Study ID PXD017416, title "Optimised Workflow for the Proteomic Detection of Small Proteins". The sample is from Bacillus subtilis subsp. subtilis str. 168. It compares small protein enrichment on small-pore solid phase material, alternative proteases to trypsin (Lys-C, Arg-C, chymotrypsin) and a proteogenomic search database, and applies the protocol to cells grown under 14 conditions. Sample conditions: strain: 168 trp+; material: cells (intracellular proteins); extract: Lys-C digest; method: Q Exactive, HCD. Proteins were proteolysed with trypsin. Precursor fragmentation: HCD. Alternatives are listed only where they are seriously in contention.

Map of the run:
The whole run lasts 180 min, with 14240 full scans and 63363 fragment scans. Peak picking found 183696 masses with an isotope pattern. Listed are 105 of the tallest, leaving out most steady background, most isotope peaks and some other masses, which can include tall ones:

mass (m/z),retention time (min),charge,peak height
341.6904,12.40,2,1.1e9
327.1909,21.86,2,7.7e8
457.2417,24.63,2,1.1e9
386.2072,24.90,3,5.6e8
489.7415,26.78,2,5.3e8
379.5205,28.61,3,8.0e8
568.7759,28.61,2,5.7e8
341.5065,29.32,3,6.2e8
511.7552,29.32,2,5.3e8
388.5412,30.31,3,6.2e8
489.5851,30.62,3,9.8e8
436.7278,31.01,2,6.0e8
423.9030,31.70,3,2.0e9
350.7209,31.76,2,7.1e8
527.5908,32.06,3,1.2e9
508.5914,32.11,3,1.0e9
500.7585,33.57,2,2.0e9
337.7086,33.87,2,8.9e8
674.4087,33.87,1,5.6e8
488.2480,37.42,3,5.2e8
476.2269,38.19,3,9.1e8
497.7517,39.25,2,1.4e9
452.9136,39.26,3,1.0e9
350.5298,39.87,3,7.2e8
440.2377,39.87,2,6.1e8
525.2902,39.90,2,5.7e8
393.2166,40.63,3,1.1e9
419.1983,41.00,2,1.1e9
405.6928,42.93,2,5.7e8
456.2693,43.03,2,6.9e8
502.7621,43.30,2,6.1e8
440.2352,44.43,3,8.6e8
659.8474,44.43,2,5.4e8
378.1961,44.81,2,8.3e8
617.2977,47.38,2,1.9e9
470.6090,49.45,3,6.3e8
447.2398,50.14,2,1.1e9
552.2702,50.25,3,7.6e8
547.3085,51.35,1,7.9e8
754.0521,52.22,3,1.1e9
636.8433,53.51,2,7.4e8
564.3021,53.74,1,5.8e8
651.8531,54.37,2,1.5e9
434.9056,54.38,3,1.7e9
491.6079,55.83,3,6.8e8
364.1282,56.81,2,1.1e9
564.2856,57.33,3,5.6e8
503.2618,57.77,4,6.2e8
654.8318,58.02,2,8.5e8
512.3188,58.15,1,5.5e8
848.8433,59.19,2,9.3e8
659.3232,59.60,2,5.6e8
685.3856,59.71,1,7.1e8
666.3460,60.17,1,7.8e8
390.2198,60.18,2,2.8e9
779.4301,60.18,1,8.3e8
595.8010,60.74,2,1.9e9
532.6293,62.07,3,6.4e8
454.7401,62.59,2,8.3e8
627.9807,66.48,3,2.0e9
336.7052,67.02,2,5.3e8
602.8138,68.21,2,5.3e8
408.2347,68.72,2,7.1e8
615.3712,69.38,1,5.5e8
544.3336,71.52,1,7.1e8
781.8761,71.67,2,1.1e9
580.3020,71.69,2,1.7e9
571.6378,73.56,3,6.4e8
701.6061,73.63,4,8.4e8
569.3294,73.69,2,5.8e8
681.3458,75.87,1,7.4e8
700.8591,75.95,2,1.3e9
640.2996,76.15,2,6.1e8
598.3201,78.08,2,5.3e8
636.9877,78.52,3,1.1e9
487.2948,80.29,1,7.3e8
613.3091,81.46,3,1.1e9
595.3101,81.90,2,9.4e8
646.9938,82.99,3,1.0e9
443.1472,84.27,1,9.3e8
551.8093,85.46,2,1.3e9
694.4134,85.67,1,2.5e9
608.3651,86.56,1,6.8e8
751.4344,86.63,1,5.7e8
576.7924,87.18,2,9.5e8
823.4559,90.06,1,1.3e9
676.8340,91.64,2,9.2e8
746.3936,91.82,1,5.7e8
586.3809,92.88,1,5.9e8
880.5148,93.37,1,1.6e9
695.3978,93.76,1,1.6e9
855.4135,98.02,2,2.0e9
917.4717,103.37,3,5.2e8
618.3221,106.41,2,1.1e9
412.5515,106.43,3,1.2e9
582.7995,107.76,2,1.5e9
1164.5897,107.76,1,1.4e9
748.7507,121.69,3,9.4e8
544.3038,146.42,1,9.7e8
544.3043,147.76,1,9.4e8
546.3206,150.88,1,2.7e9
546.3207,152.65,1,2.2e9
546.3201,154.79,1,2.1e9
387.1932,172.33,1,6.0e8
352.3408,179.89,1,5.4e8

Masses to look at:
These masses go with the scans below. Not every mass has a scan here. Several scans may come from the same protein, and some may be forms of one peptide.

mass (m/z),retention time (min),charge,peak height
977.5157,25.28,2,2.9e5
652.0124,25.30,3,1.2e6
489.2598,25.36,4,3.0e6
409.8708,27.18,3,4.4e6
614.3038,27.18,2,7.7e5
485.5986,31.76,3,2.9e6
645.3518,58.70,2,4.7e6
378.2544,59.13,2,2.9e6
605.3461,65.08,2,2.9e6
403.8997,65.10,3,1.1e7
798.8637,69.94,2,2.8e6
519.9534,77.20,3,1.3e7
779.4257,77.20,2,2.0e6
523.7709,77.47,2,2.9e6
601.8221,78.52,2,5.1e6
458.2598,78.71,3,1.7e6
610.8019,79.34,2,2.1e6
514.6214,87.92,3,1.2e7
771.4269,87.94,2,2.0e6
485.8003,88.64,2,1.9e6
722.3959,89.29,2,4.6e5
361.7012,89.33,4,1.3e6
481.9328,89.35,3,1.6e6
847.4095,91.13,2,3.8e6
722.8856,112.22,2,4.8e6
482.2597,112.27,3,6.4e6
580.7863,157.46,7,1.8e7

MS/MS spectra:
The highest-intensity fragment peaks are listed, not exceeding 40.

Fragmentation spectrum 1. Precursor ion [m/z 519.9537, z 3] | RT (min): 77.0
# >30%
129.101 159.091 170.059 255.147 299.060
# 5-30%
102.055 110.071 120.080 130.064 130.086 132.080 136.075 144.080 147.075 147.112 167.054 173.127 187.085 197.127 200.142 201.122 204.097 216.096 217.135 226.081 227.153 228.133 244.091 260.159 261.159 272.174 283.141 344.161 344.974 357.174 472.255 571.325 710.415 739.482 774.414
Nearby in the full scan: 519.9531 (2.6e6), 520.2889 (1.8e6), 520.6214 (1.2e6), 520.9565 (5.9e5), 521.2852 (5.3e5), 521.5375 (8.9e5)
Top hit: WLNELKPM[Oxidation]VKVNA
How sure: tentative, 60%
Marked peaks: 204.097: y2, 774.414: y7, 710.415: y7-CH4SO, 272.174: a2, 102.055: E immonium, 159.091: W immonium

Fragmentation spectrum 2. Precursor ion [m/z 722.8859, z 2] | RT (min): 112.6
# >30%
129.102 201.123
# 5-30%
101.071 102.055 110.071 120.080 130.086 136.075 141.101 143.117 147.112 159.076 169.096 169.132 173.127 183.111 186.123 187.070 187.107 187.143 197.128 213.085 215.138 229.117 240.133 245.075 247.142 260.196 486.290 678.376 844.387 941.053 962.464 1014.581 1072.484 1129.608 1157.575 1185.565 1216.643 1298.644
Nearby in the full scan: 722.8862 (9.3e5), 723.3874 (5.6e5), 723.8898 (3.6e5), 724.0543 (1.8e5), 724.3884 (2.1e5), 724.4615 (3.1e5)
Top hit: DLSDDELRQLLK
How sure: firm, 99%
Marked peaks: 147.112: y1, 260.196: y2, 1014.581: y8, 1129.608: y9, 1216.643: y10, 229.117: b2, 1072.484: b9, 1185.565: b10, 1298.644: b11, 129.102: y1-H2O, 130.086: y1-NH3, 201.123: a2, 1157.575: a10, 101.071: Q immonium, 102.055: E immonium

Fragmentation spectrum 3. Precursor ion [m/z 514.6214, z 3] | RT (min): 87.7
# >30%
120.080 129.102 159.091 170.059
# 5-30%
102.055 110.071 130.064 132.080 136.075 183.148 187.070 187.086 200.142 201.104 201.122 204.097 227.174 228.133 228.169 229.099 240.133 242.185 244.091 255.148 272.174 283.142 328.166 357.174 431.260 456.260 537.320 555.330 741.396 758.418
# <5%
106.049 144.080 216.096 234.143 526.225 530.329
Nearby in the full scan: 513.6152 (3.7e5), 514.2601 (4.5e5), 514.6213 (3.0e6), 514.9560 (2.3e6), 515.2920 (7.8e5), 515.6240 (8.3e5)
Top hit: WLNELKPMVKVNA
How sure: good, 90%
Marked peaks: 204.097: y2, 431.260: y4, 530.329: y5, 758.418: y7, 187.070: y2-NH3, 741.396: y7-NH3, 526.225: b4-NH3, 272.174: a2, 328.166: internal-PMV, 357.174: internal-LNE, 555.330: internal-PMVKV, 102.055: E immonium, 159.091: W immonium

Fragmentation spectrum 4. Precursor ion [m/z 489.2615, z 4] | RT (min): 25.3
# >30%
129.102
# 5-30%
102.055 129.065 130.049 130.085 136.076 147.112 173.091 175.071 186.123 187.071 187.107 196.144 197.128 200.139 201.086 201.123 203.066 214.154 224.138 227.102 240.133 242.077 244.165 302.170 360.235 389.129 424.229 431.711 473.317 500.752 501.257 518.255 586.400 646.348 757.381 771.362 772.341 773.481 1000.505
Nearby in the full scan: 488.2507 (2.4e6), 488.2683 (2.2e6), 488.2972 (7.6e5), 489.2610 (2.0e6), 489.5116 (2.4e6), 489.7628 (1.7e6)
Top hit: QILAKAEAEPEQKQNEK
How sure: good, 90%
Marked peaks: 147.112: y1, 518.255: y4, 646.348: y5, 1000.505: y8, 500.752: y8++, 129.102: y1-H2O, 130.085: y1-NH3, 757.381: y6-NH3, 224.138: b2-H2O, 214.154: a2, 102.055: E immonium, 501.257: y8++ isotope

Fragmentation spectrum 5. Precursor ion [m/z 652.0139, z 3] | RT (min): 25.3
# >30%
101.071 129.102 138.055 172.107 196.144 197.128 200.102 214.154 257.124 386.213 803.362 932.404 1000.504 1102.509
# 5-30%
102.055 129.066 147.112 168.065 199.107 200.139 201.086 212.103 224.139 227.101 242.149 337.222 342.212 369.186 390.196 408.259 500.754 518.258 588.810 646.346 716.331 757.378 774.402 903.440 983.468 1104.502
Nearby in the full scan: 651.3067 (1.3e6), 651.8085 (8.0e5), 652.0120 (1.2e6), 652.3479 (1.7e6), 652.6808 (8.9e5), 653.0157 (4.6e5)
Same neutral mass as scan 4, at another charge and at about the same time. Shared peaks include scan 4's y1, y4, y5, y8 and y8++.
Top hit: QILAKAEAEPEQKQNEK
How sure: firm, 99%
Marked peaks: 147.112: y1, 390.196: y3, 518.258: y4, 646.346: y5, 774.402: y6, 903.440: y7, 1000.504: y8, 500.754: y8++, 242.149: b2, 129.102: y1-H2O, 757.378: y6-NH3, 983.468: y8-NH3, 224.139: b2-H2O, 337.222: b3-H2O, 408.259: b4-H2O, 101.071: a1, 214.154: a2, 102.055: E immonium

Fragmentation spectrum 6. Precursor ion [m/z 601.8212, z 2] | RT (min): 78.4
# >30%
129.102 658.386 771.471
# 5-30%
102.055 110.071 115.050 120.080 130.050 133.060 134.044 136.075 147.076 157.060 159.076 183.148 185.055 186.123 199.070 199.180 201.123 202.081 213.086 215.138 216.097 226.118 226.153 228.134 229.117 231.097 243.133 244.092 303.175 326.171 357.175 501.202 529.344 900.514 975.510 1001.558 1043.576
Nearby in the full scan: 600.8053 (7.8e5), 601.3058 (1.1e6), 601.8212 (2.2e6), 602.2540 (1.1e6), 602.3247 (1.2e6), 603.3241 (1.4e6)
Top hit: SNTELELLRQ
How sure: firm, 99%
Marked peaks: 147.076: y1, 303.175: y2, 529.344: y4, 658.386: y5, 771.471: y6, 900.514: y7, 1001.558: y8, 202.081: b2, 130.050: y1-NH3, 185.055: b2-NH3, 102.055: E immonium

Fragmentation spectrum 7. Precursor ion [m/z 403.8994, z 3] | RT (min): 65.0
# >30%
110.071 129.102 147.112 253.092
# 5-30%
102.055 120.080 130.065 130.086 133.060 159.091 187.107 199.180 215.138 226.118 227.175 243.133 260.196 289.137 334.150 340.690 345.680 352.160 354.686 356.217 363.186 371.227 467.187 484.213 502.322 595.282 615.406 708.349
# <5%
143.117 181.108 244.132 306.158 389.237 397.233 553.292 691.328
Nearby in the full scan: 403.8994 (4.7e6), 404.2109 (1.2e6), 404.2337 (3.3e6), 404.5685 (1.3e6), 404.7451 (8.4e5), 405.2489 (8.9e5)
Top hit: HDVDKLLEIK
How sure: firm, 99%
Marked peaks: 147.112: y1, 260.196: y2, 389.237: y3, 502.322: y4, 615.406: y5, 253.092: b2, 352.160: b3, 467.187: b4, 595.282: b5, 354.686: b6++, 129.102: y1-H2O, 130.086: y1-NH3, 371.227: y3-H2O, 334.150: b3-H2O, 289.137: b5-H2O++, 345.680: b6-H2O++, 199.180: internal-LL-CO, 215.138: internal-LE-CO, 227.175: internal-LL, 243.133: internal-LE, 356.217: internal-LLE, 102.055: E immonium, 110.071: H immonium

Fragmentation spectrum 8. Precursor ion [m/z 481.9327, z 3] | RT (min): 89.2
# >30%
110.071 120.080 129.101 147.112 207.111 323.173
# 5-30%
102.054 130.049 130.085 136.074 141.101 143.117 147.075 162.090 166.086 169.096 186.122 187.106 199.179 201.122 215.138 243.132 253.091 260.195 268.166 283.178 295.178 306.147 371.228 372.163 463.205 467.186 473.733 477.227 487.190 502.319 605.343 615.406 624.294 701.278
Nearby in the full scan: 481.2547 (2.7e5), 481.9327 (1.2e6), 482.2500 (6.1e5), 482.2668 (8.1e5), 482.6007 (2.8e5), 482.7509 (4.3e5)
Relative to scan 7, this peptide measures about 234.10 Da heavier. Shared peaks include scan 7's y1, y2, y4 and y5. Moved by the same mass: scan 7's b2 to 487.190 (b4 here), b4 to 701.278 (b6 here).
Top hit: SFHDVDKLLEIK
How sure: firm, 99%
Marked peaks: 147.112: y1, 260.195: y2, 502.319: y4, 615.406: y5, 605.343: y10++, 372.163: b3, 487.190: b4, 701.278: b6, 129.101: y1-H2O, 130.085: y1-NH3, 371.228: y3-H2O, 207.111: a2, 467.186: internal-HDVD, 102.054: E immonium, 110.071: H immonium, 120.080: F immonium

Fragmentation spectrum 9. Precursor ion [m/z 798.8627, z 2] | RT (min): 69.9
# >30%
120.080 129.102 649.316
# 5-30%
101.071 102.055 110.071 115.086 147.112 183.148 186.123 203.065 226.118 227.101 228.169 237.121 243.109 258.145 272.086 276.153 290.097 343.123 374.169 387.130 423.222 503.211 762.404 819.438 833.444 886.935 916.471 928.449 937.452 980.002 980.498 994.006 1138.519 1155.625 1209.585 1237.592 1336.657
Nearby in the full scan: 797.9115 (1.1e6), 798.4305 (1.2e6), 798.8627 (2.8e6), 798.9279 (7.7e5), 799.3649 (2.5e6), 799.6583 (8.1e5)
Top hit: SDSAQQM[Oxidation]AIPEFEK
How sure: firm, 99%
Marked peaks: 147.112: y1, 276.153: y2, 423.222: y3, 649.316: y5, 762.404: y6, 833.444: y7, 203.065: b2, 290.097: b3, 129.102: y1-H2O, 258.145: y2-H2O, 916.471: y8-CH4SO, 272.086: b3-H2O, 343.123: b4-H2O, 227.101: internal-PE, 374.169: internal-PEF, 503.211: internal-PEFE, 101.071: Q immonium, 102.055: E immonium, 120.080: F immonium

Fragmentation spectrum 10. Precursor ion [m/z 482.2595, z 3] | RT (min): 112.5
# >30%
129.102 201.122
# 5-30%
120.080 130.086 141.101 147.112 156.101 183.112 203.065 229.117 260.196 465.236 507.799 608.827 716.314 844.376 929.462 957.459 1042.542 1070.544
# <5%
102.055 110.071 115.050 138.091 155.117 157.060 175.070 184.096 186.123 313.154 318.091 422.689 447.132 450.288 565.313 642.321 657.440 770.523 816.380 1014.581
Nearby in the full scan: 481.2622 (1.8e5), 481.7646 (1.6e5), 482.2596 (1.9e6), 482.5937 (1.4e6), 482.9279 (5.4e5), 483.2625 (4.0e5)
The same neutral mass as scan 2, in a different charge state and at about the same time. Recurring here: scan 2's b2, y1, y2 and y8.
Top hit: DLSDDELRQLLK
How sure: firm, 99%
Marked peaks: 147.112: y1, 260.196: y2, 657.440: y5, 770.523: y6, 450.288: y7++, 1014.581: y8, 507.799: y8++, 565.313: y9++, 608.827: y10++, 229.117: b2, 129.102: y1-H2O, 130.086: y1-NH3, 201.122: a2, 175.070: internal-SD-CO, 203.065: internal-SD, 318.091: internal-SDD, 447.132: internal-SDDE, 102.055: E immonium

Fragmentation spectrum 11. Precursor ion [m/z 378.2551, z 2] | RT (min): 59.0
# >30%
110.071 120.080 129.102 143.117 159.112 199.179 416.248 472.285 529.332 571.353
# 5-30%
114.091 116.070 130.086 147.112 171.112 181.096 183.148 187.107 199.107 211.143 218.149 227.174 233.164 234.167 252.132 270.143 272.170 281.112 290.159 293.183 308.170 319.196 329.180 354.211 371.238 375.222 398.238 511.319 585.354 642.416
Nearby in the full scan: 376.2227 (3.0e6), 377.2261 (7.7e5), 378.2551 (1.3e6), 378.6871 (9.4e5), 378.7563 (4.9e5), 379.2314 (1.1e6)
Top hit: LLLPTAK
How sure: firm, 99%
Marked peaks: 147.112: y1, 218.149: y2, 319.196: y3, 416.248: y4, 529.332: y5, 642.416: y6, 227.174: b2, 129.102: y1-H2O, 130.086: y1-NH3, 398.238: y4-H2O, 511.319: y5-H2O, 199.179: a2, 252.132: internal-PTA-H2O, 270.143: internal-PTA

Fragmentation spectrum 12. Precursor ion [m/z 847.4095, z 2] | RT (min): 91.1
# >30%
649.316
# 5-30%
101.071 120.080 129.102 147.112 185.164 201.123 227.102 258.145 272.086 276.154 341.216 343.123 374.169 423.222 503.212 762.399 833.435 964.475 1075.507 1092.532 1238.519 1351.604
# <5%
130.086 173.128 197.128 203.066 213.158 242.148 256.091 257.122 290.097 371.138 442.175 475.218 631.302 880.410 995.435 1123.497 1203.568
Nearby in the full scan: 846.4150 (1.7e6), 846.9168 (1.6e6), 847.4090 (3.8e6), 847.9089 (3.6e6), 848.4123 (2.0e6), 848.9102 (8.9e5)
Against scan 9, the neutral mass is about 97.09 Da heavier. Shared peaks include that scan's y1, y2, y3, y5, y6 and y7.
Top hit: LSDSAQQMAIPEFEK
How sure: firm, 99%
Marked peaks: 147.112: y1, 276.154: y2, 423.222: y3, 649.316: y5, 762.399: y6, 833.435: y7, 964.475: y8, 1092.532: y9, 201.123: b2, 129.102: y1-H2O, 130.086: y1-NH3, 258.145: y2-H2O, 631.302: y5-H2O, 1075.507: y9-NH3, 1203.568: y10-NH3, 173.128: a2, 203.066: internal-SD, 227.102: internal-PE, 257.122: internal-QQ, 272.086: internal-SDS-H2O, 290.097: internal-SDS, 374.169: internal-PEF, 503.212: internal-PEFE, 101.071: Q immonium, 120.080: F immonium

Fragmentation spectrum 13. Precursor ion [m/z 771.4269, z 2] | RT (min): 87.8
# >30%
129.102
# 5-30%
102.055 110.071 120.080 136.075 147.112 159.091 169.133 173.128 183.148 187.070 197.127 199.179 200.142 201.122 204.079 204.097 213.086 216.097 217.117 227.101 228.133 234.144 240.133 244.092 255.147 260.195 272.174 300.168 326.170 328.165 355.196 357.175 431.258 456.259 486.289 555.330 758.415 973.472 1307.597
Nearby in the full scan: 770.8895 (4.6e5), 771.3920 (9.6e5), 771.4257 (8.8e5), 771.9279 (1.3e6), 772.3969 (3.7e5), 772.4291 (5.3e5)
The same neutral mass as scan 3, in a different charge state and at about the same time. Recurring here: scan 3's y2, y4 and y7.
Top hit: WLNELKPMVKVNA
How sure: good, 90%
Marked peaks: 204.097: y2, 431.258: y4, 758.415: y7, 300.168: b2, 187.070: y2-NH3, 272.174: a2, 102.055: E immonium, 159.091: W immonium

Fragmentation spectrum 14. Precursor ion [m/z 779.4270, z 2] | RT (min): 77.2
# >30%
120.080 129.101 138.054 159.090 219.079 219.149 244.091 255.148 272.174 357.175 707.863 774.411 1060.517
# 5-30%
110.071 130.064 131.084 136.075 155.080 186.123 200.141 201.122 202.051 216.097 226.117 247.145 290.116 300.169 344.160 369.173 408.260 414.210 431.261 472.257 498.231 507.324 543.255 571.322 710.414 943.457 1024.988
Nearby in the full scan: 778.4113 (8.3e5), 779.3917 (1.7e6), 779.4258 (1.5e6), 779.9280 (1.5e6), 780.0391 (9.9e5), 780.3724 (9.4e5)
Compared with scan 13, this peptide measures about 16.00 Da heavier. Recurring here: that scan's b2 and y4. Moved by the same mass: that scan's y7 to 774.411.
Top hit: WLNELKPM[Oxidation]VKVNA
How sure: good, 90%
Marked peaks: 431.261: y4, 774.411: y7, 300.169: b2, 414.210: b3, 543.255: b4, 710.414: y7-CH4SO, 272.174: a2, 344.160: internal-PM[Oxidation]V, 357.175: internal-LNE, 472.257: internal-KPM[Oxidation]V, 571.322: internal-PM[Oxidation]VKV, 159.090: W immonium

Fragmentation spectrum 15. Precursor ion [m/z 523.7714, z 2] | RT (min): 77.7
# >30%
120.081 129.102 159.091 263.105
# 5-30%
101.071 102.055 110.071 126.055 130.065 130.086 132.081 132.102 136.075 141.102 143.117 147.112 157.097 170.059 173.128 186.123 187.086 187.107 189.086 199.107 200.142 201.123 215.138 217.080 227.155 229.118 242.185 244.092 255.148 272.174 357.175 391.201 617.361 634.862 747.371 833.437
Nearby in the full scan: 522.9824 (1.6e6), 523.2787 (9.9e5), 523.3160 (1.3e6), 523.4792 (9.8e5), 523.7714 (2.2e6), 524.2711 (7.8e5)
Top hit: WLNELKPM[Oxidation]
How sure: tentative, 60%
Marked peaks: 263.105: y2, 391.201: y3, 747.371: y6, 199.107: y2-CH4SO, 272.174: a2, 102.055: E immonium, 159.091: W immonium

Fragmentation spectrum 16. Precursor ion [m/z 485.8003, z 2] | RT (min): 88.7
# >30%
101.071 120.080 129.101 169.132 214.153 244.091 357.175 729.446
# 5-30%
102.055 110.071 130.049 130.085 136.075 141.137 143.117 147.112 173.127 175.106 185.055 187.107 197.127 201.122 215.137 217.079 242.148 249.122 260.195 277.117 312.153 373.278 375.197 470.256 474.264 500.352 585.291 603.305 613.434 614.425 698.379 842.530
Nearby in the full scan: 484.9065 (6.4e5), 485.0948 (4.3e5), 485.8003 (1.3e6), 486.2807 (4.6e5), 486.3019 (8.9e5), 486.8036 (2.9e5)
Top hit: ELNLQILK
How sure: firm, 98%
Marked peaks: 147.112: y1, 260.195: y2, 373.278: y3, 614.425: y5, 357.175: b3, 470.256: b4, 129.101: y1-H2O, 130.085: y1-NH3, 102.055: a1, 215.137: a2, 101.071: Q immonium

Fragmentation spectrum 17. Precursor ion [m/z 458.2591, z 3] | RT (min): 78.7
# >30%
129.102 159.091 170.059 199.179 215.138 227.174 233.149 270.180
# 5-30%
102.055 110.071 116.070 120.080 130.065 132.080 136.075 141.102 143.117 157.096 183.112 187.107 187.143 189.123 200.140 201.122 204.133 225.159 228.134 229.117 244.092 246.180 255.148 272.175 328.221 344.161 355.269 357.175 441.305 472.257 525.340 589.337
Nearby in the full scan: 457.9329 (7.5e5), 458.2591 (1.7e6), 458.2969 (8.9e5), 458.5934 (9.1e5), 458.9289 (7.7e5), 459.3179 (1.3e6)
Top hit: WLNELKPM[Oxidation]VKV
How sure: tentative, 50%
Marked peaks: 246.180: y2, 589.337: y5, 328.221: y3-NH3, 525.340: y5-CH4SO, 272.175: a2, 102.055: E immonium, 159.091: W immonium

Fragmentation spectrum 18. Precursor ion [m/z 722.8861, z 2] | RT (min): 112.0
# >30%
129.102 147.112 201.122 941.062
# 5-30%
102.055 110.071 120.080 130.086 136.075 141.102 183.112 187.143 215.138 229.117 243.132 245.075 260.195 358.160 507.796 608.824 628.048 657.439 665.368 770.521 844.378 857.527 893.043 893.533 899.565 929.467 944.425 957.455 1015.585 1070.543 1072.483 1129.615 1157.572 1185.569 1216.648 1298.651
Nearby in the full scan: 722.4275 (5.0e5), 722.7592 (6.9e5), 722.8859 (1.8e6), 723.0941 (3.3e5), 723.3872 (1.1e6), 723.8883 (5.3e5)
The same precursor as scan 2. Shared peaks include scan 2's b2, b9, b10, b11, y1, y2, y9 and y10.
Top hit: DLSDDELRQLLK
How sure: firm, 99%
Marked peaks: 147.112: y1, 260.195: y2, 657.439: y5, 770.521: y6, 899.565: y7, 507.796: y8++, 1129.615: y9, 1216.648: y10, 608.824: y10++, 665.368: y11++, 229.117: b2, 944.425: b8, 1072.483: b9, 1185.569: b10, 1298.651: b11, 129.102: y1-H2O, 130.086: y1-NH3, 201.122: a2, 1157.572: a10, 215.138: internal-EL-CO, 243.132: internal-EL, 245.075: internal-DE, 358.160: internal-DEL, 102.055: E immonium

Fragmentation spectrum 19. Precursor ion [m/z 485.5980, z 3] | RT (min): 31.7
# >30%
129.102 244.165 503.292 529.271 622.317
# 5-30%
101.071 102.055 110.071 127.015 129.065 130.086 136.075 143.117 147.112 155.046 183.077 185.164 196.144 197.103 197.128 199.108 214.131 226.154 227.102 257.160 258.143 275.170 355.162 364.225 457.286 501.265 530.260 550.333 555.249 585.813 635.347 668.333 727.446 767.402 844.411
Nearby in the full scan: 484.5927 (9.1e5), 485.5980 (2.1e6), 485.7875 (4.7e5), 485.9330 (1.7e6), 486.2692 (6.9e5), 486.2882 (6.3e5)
Top hit: QILAKAEAEPEQK
How sure: fair, 75%
Marked peaks: 147.112: y1, 275.170: y2, 501.265: y4, 129.102: y1-H2O, 130.086: y1-NH3, 257.160: y2-H2O, 258.143: y2-NH3, 101.071: a1, 102.055: E immonium

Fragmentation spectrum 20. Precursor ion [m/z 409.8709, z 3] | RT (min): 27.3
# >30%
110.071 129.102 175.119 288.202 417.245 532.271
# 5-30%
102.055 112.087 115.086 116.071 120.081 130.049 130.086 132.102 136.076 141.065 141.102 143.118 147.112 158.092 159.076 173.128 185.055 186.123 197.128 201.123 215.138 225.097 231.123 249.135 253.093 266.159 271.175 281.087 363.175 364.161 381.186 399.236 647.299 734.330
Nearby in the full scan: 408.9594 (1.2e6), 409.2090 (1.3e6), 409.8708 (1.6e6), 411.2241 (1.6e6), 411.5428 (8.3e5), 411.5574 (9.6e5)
Top hit: KHDLSDDELR
How sure: firm, 99%
Marked peaks: 175.119: y1, 288.202: y2, 417.245: y3, 532.271: y4, 647.299: y5, 734.330: y6, 266.159: b2, 381.186: b3, 158.092: y1-NH3, 271.175: y2-NH3, 399.236: y3-H2O, 249.135: b2-NH3, 363.175: b3-H2O, 364.161: b3-NH3, 173.128: internal-LS-CO, 201.123: internal-LS, 225.097: internal-HD-CO, 253.093: internal-HD, 102.055: E immonium, 110.071: H immonium, 112.087: R-NH3 immonium

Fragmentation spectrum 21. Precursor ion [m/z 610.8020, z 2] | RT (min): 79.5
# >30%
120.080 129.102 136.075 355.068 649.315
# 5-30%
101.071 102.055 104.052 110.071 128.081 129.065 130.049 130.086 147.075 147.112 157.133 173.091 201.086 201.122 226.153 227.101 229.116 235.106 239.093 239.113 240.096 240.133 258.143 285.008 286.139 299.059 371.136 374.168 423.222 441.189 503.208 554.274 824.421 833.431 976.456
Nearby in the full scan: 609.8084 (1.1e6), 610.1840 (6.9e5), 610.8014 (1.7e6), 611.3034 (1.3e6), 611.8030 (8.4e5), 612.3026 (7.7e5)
Against scan 12, this peptide measures about 473.21 Da lighter. Recurring here: scan 12's y1, y3, y5 and y7.
Top hit: QQMAIPEFEK
How sure: good, 90%
Marked peaks: 147.112: y1, 423.222: y3, 649.315: y5, 833.431: y7, 129.102: y1-H2O, 130.086: y1-NH3, 258.143: y2-H2O, 239.113: b2-H2O, 240.096: b2-NH3, 371.136: b3-NH3, 441.189: b4-H2O, 554.274: b5-H2O, 101.071: a1, 374.168: internal-PEF, 102.055: E immonium, 104.052: M immonium, 120.080: F immonium

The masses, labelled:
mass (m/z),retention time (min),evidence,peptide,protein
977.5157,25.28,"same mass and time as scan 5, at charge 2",QILAKAEAEPEQKQNEK,glnR
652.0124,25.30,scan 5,QILAKAEAEPEQKQNEK,glnR
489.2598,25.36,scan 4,QILAKAEAEPEQKQNEK,glnR
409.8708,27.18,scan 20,KHDLSDDELR,glnR
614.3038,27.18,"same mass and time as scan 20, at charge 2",KHDLSDDELR,glnR
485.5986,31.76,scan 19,QILAKAEAEPEQK (uncertain),"glnR, if the peptide is right"
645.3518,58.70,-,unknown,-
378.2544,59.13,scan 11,LLLPTAK,aroA
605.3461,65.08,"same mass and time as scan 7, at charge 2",HDVDKLLEIK,glnR
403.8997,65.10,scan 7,HDVDKLLEIK,glnR
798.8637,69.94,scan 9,SDSAQQM[Oxidation]AIPEFEK,aroA
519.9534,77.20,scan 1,WLNELKPM[Oxidation]VKVNA (uncertain),"aroA, if the peptide is right"
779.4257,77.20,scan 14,WLNELKPM[Oxidation]VKVNA,aroA
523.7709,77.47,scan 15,WLNELKPM[Oxidation] (uncertain),"aroA, if the peptide is right"
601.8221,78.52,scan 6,SNTELELLRQ,aroA
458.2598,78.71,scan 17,WLNELKPM[Oxidation]VKV (only a guess),"aroA, if the peptide is right"
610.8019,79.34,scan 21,QQMAIPEFEK,aroA
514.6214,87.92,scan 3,WLNELKPMVKVNA,aroA
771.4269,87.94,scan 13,WLNELKPMVKVNA,aroA
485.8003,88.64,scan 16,ELNLQILK,aroA
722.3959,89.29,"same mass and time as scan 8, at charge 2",SFHDVDKLLEIK,glnR
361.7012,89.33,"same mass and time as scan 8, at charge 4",SFHDVDKLLEIK,glnR
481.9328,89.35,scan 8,SFHDVDKLLEIK,glnR
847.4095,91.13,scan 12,LSDSAQQMAIPEFEK,aroA
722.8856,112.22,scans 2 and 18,DLSDDELRQLLK,glnR
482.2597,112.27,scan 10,DLSDDELRQLLK,glnR
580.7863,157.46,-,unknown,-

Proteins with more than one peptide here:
- Scans 2, 4, 5, 7, 8, 10, 18 and 20: 5 peptides of HTH-type transcriptional regulator GlnR (glnR, P37582). These scans cover residues 50-61, 75-91 and 97-110 of its 135 residues. Scan 19 may belong here too.
- Scans 3, 6, 9, 11, 12, 13, 14, 16 and 21: 7 peptides of Protein AroA(G) (aroA, P39912). These scans cover residues 2-11, 15-22, 303-309 and 331-358 of its 358 residues. Scans 1, 15 and 17 may belong here too.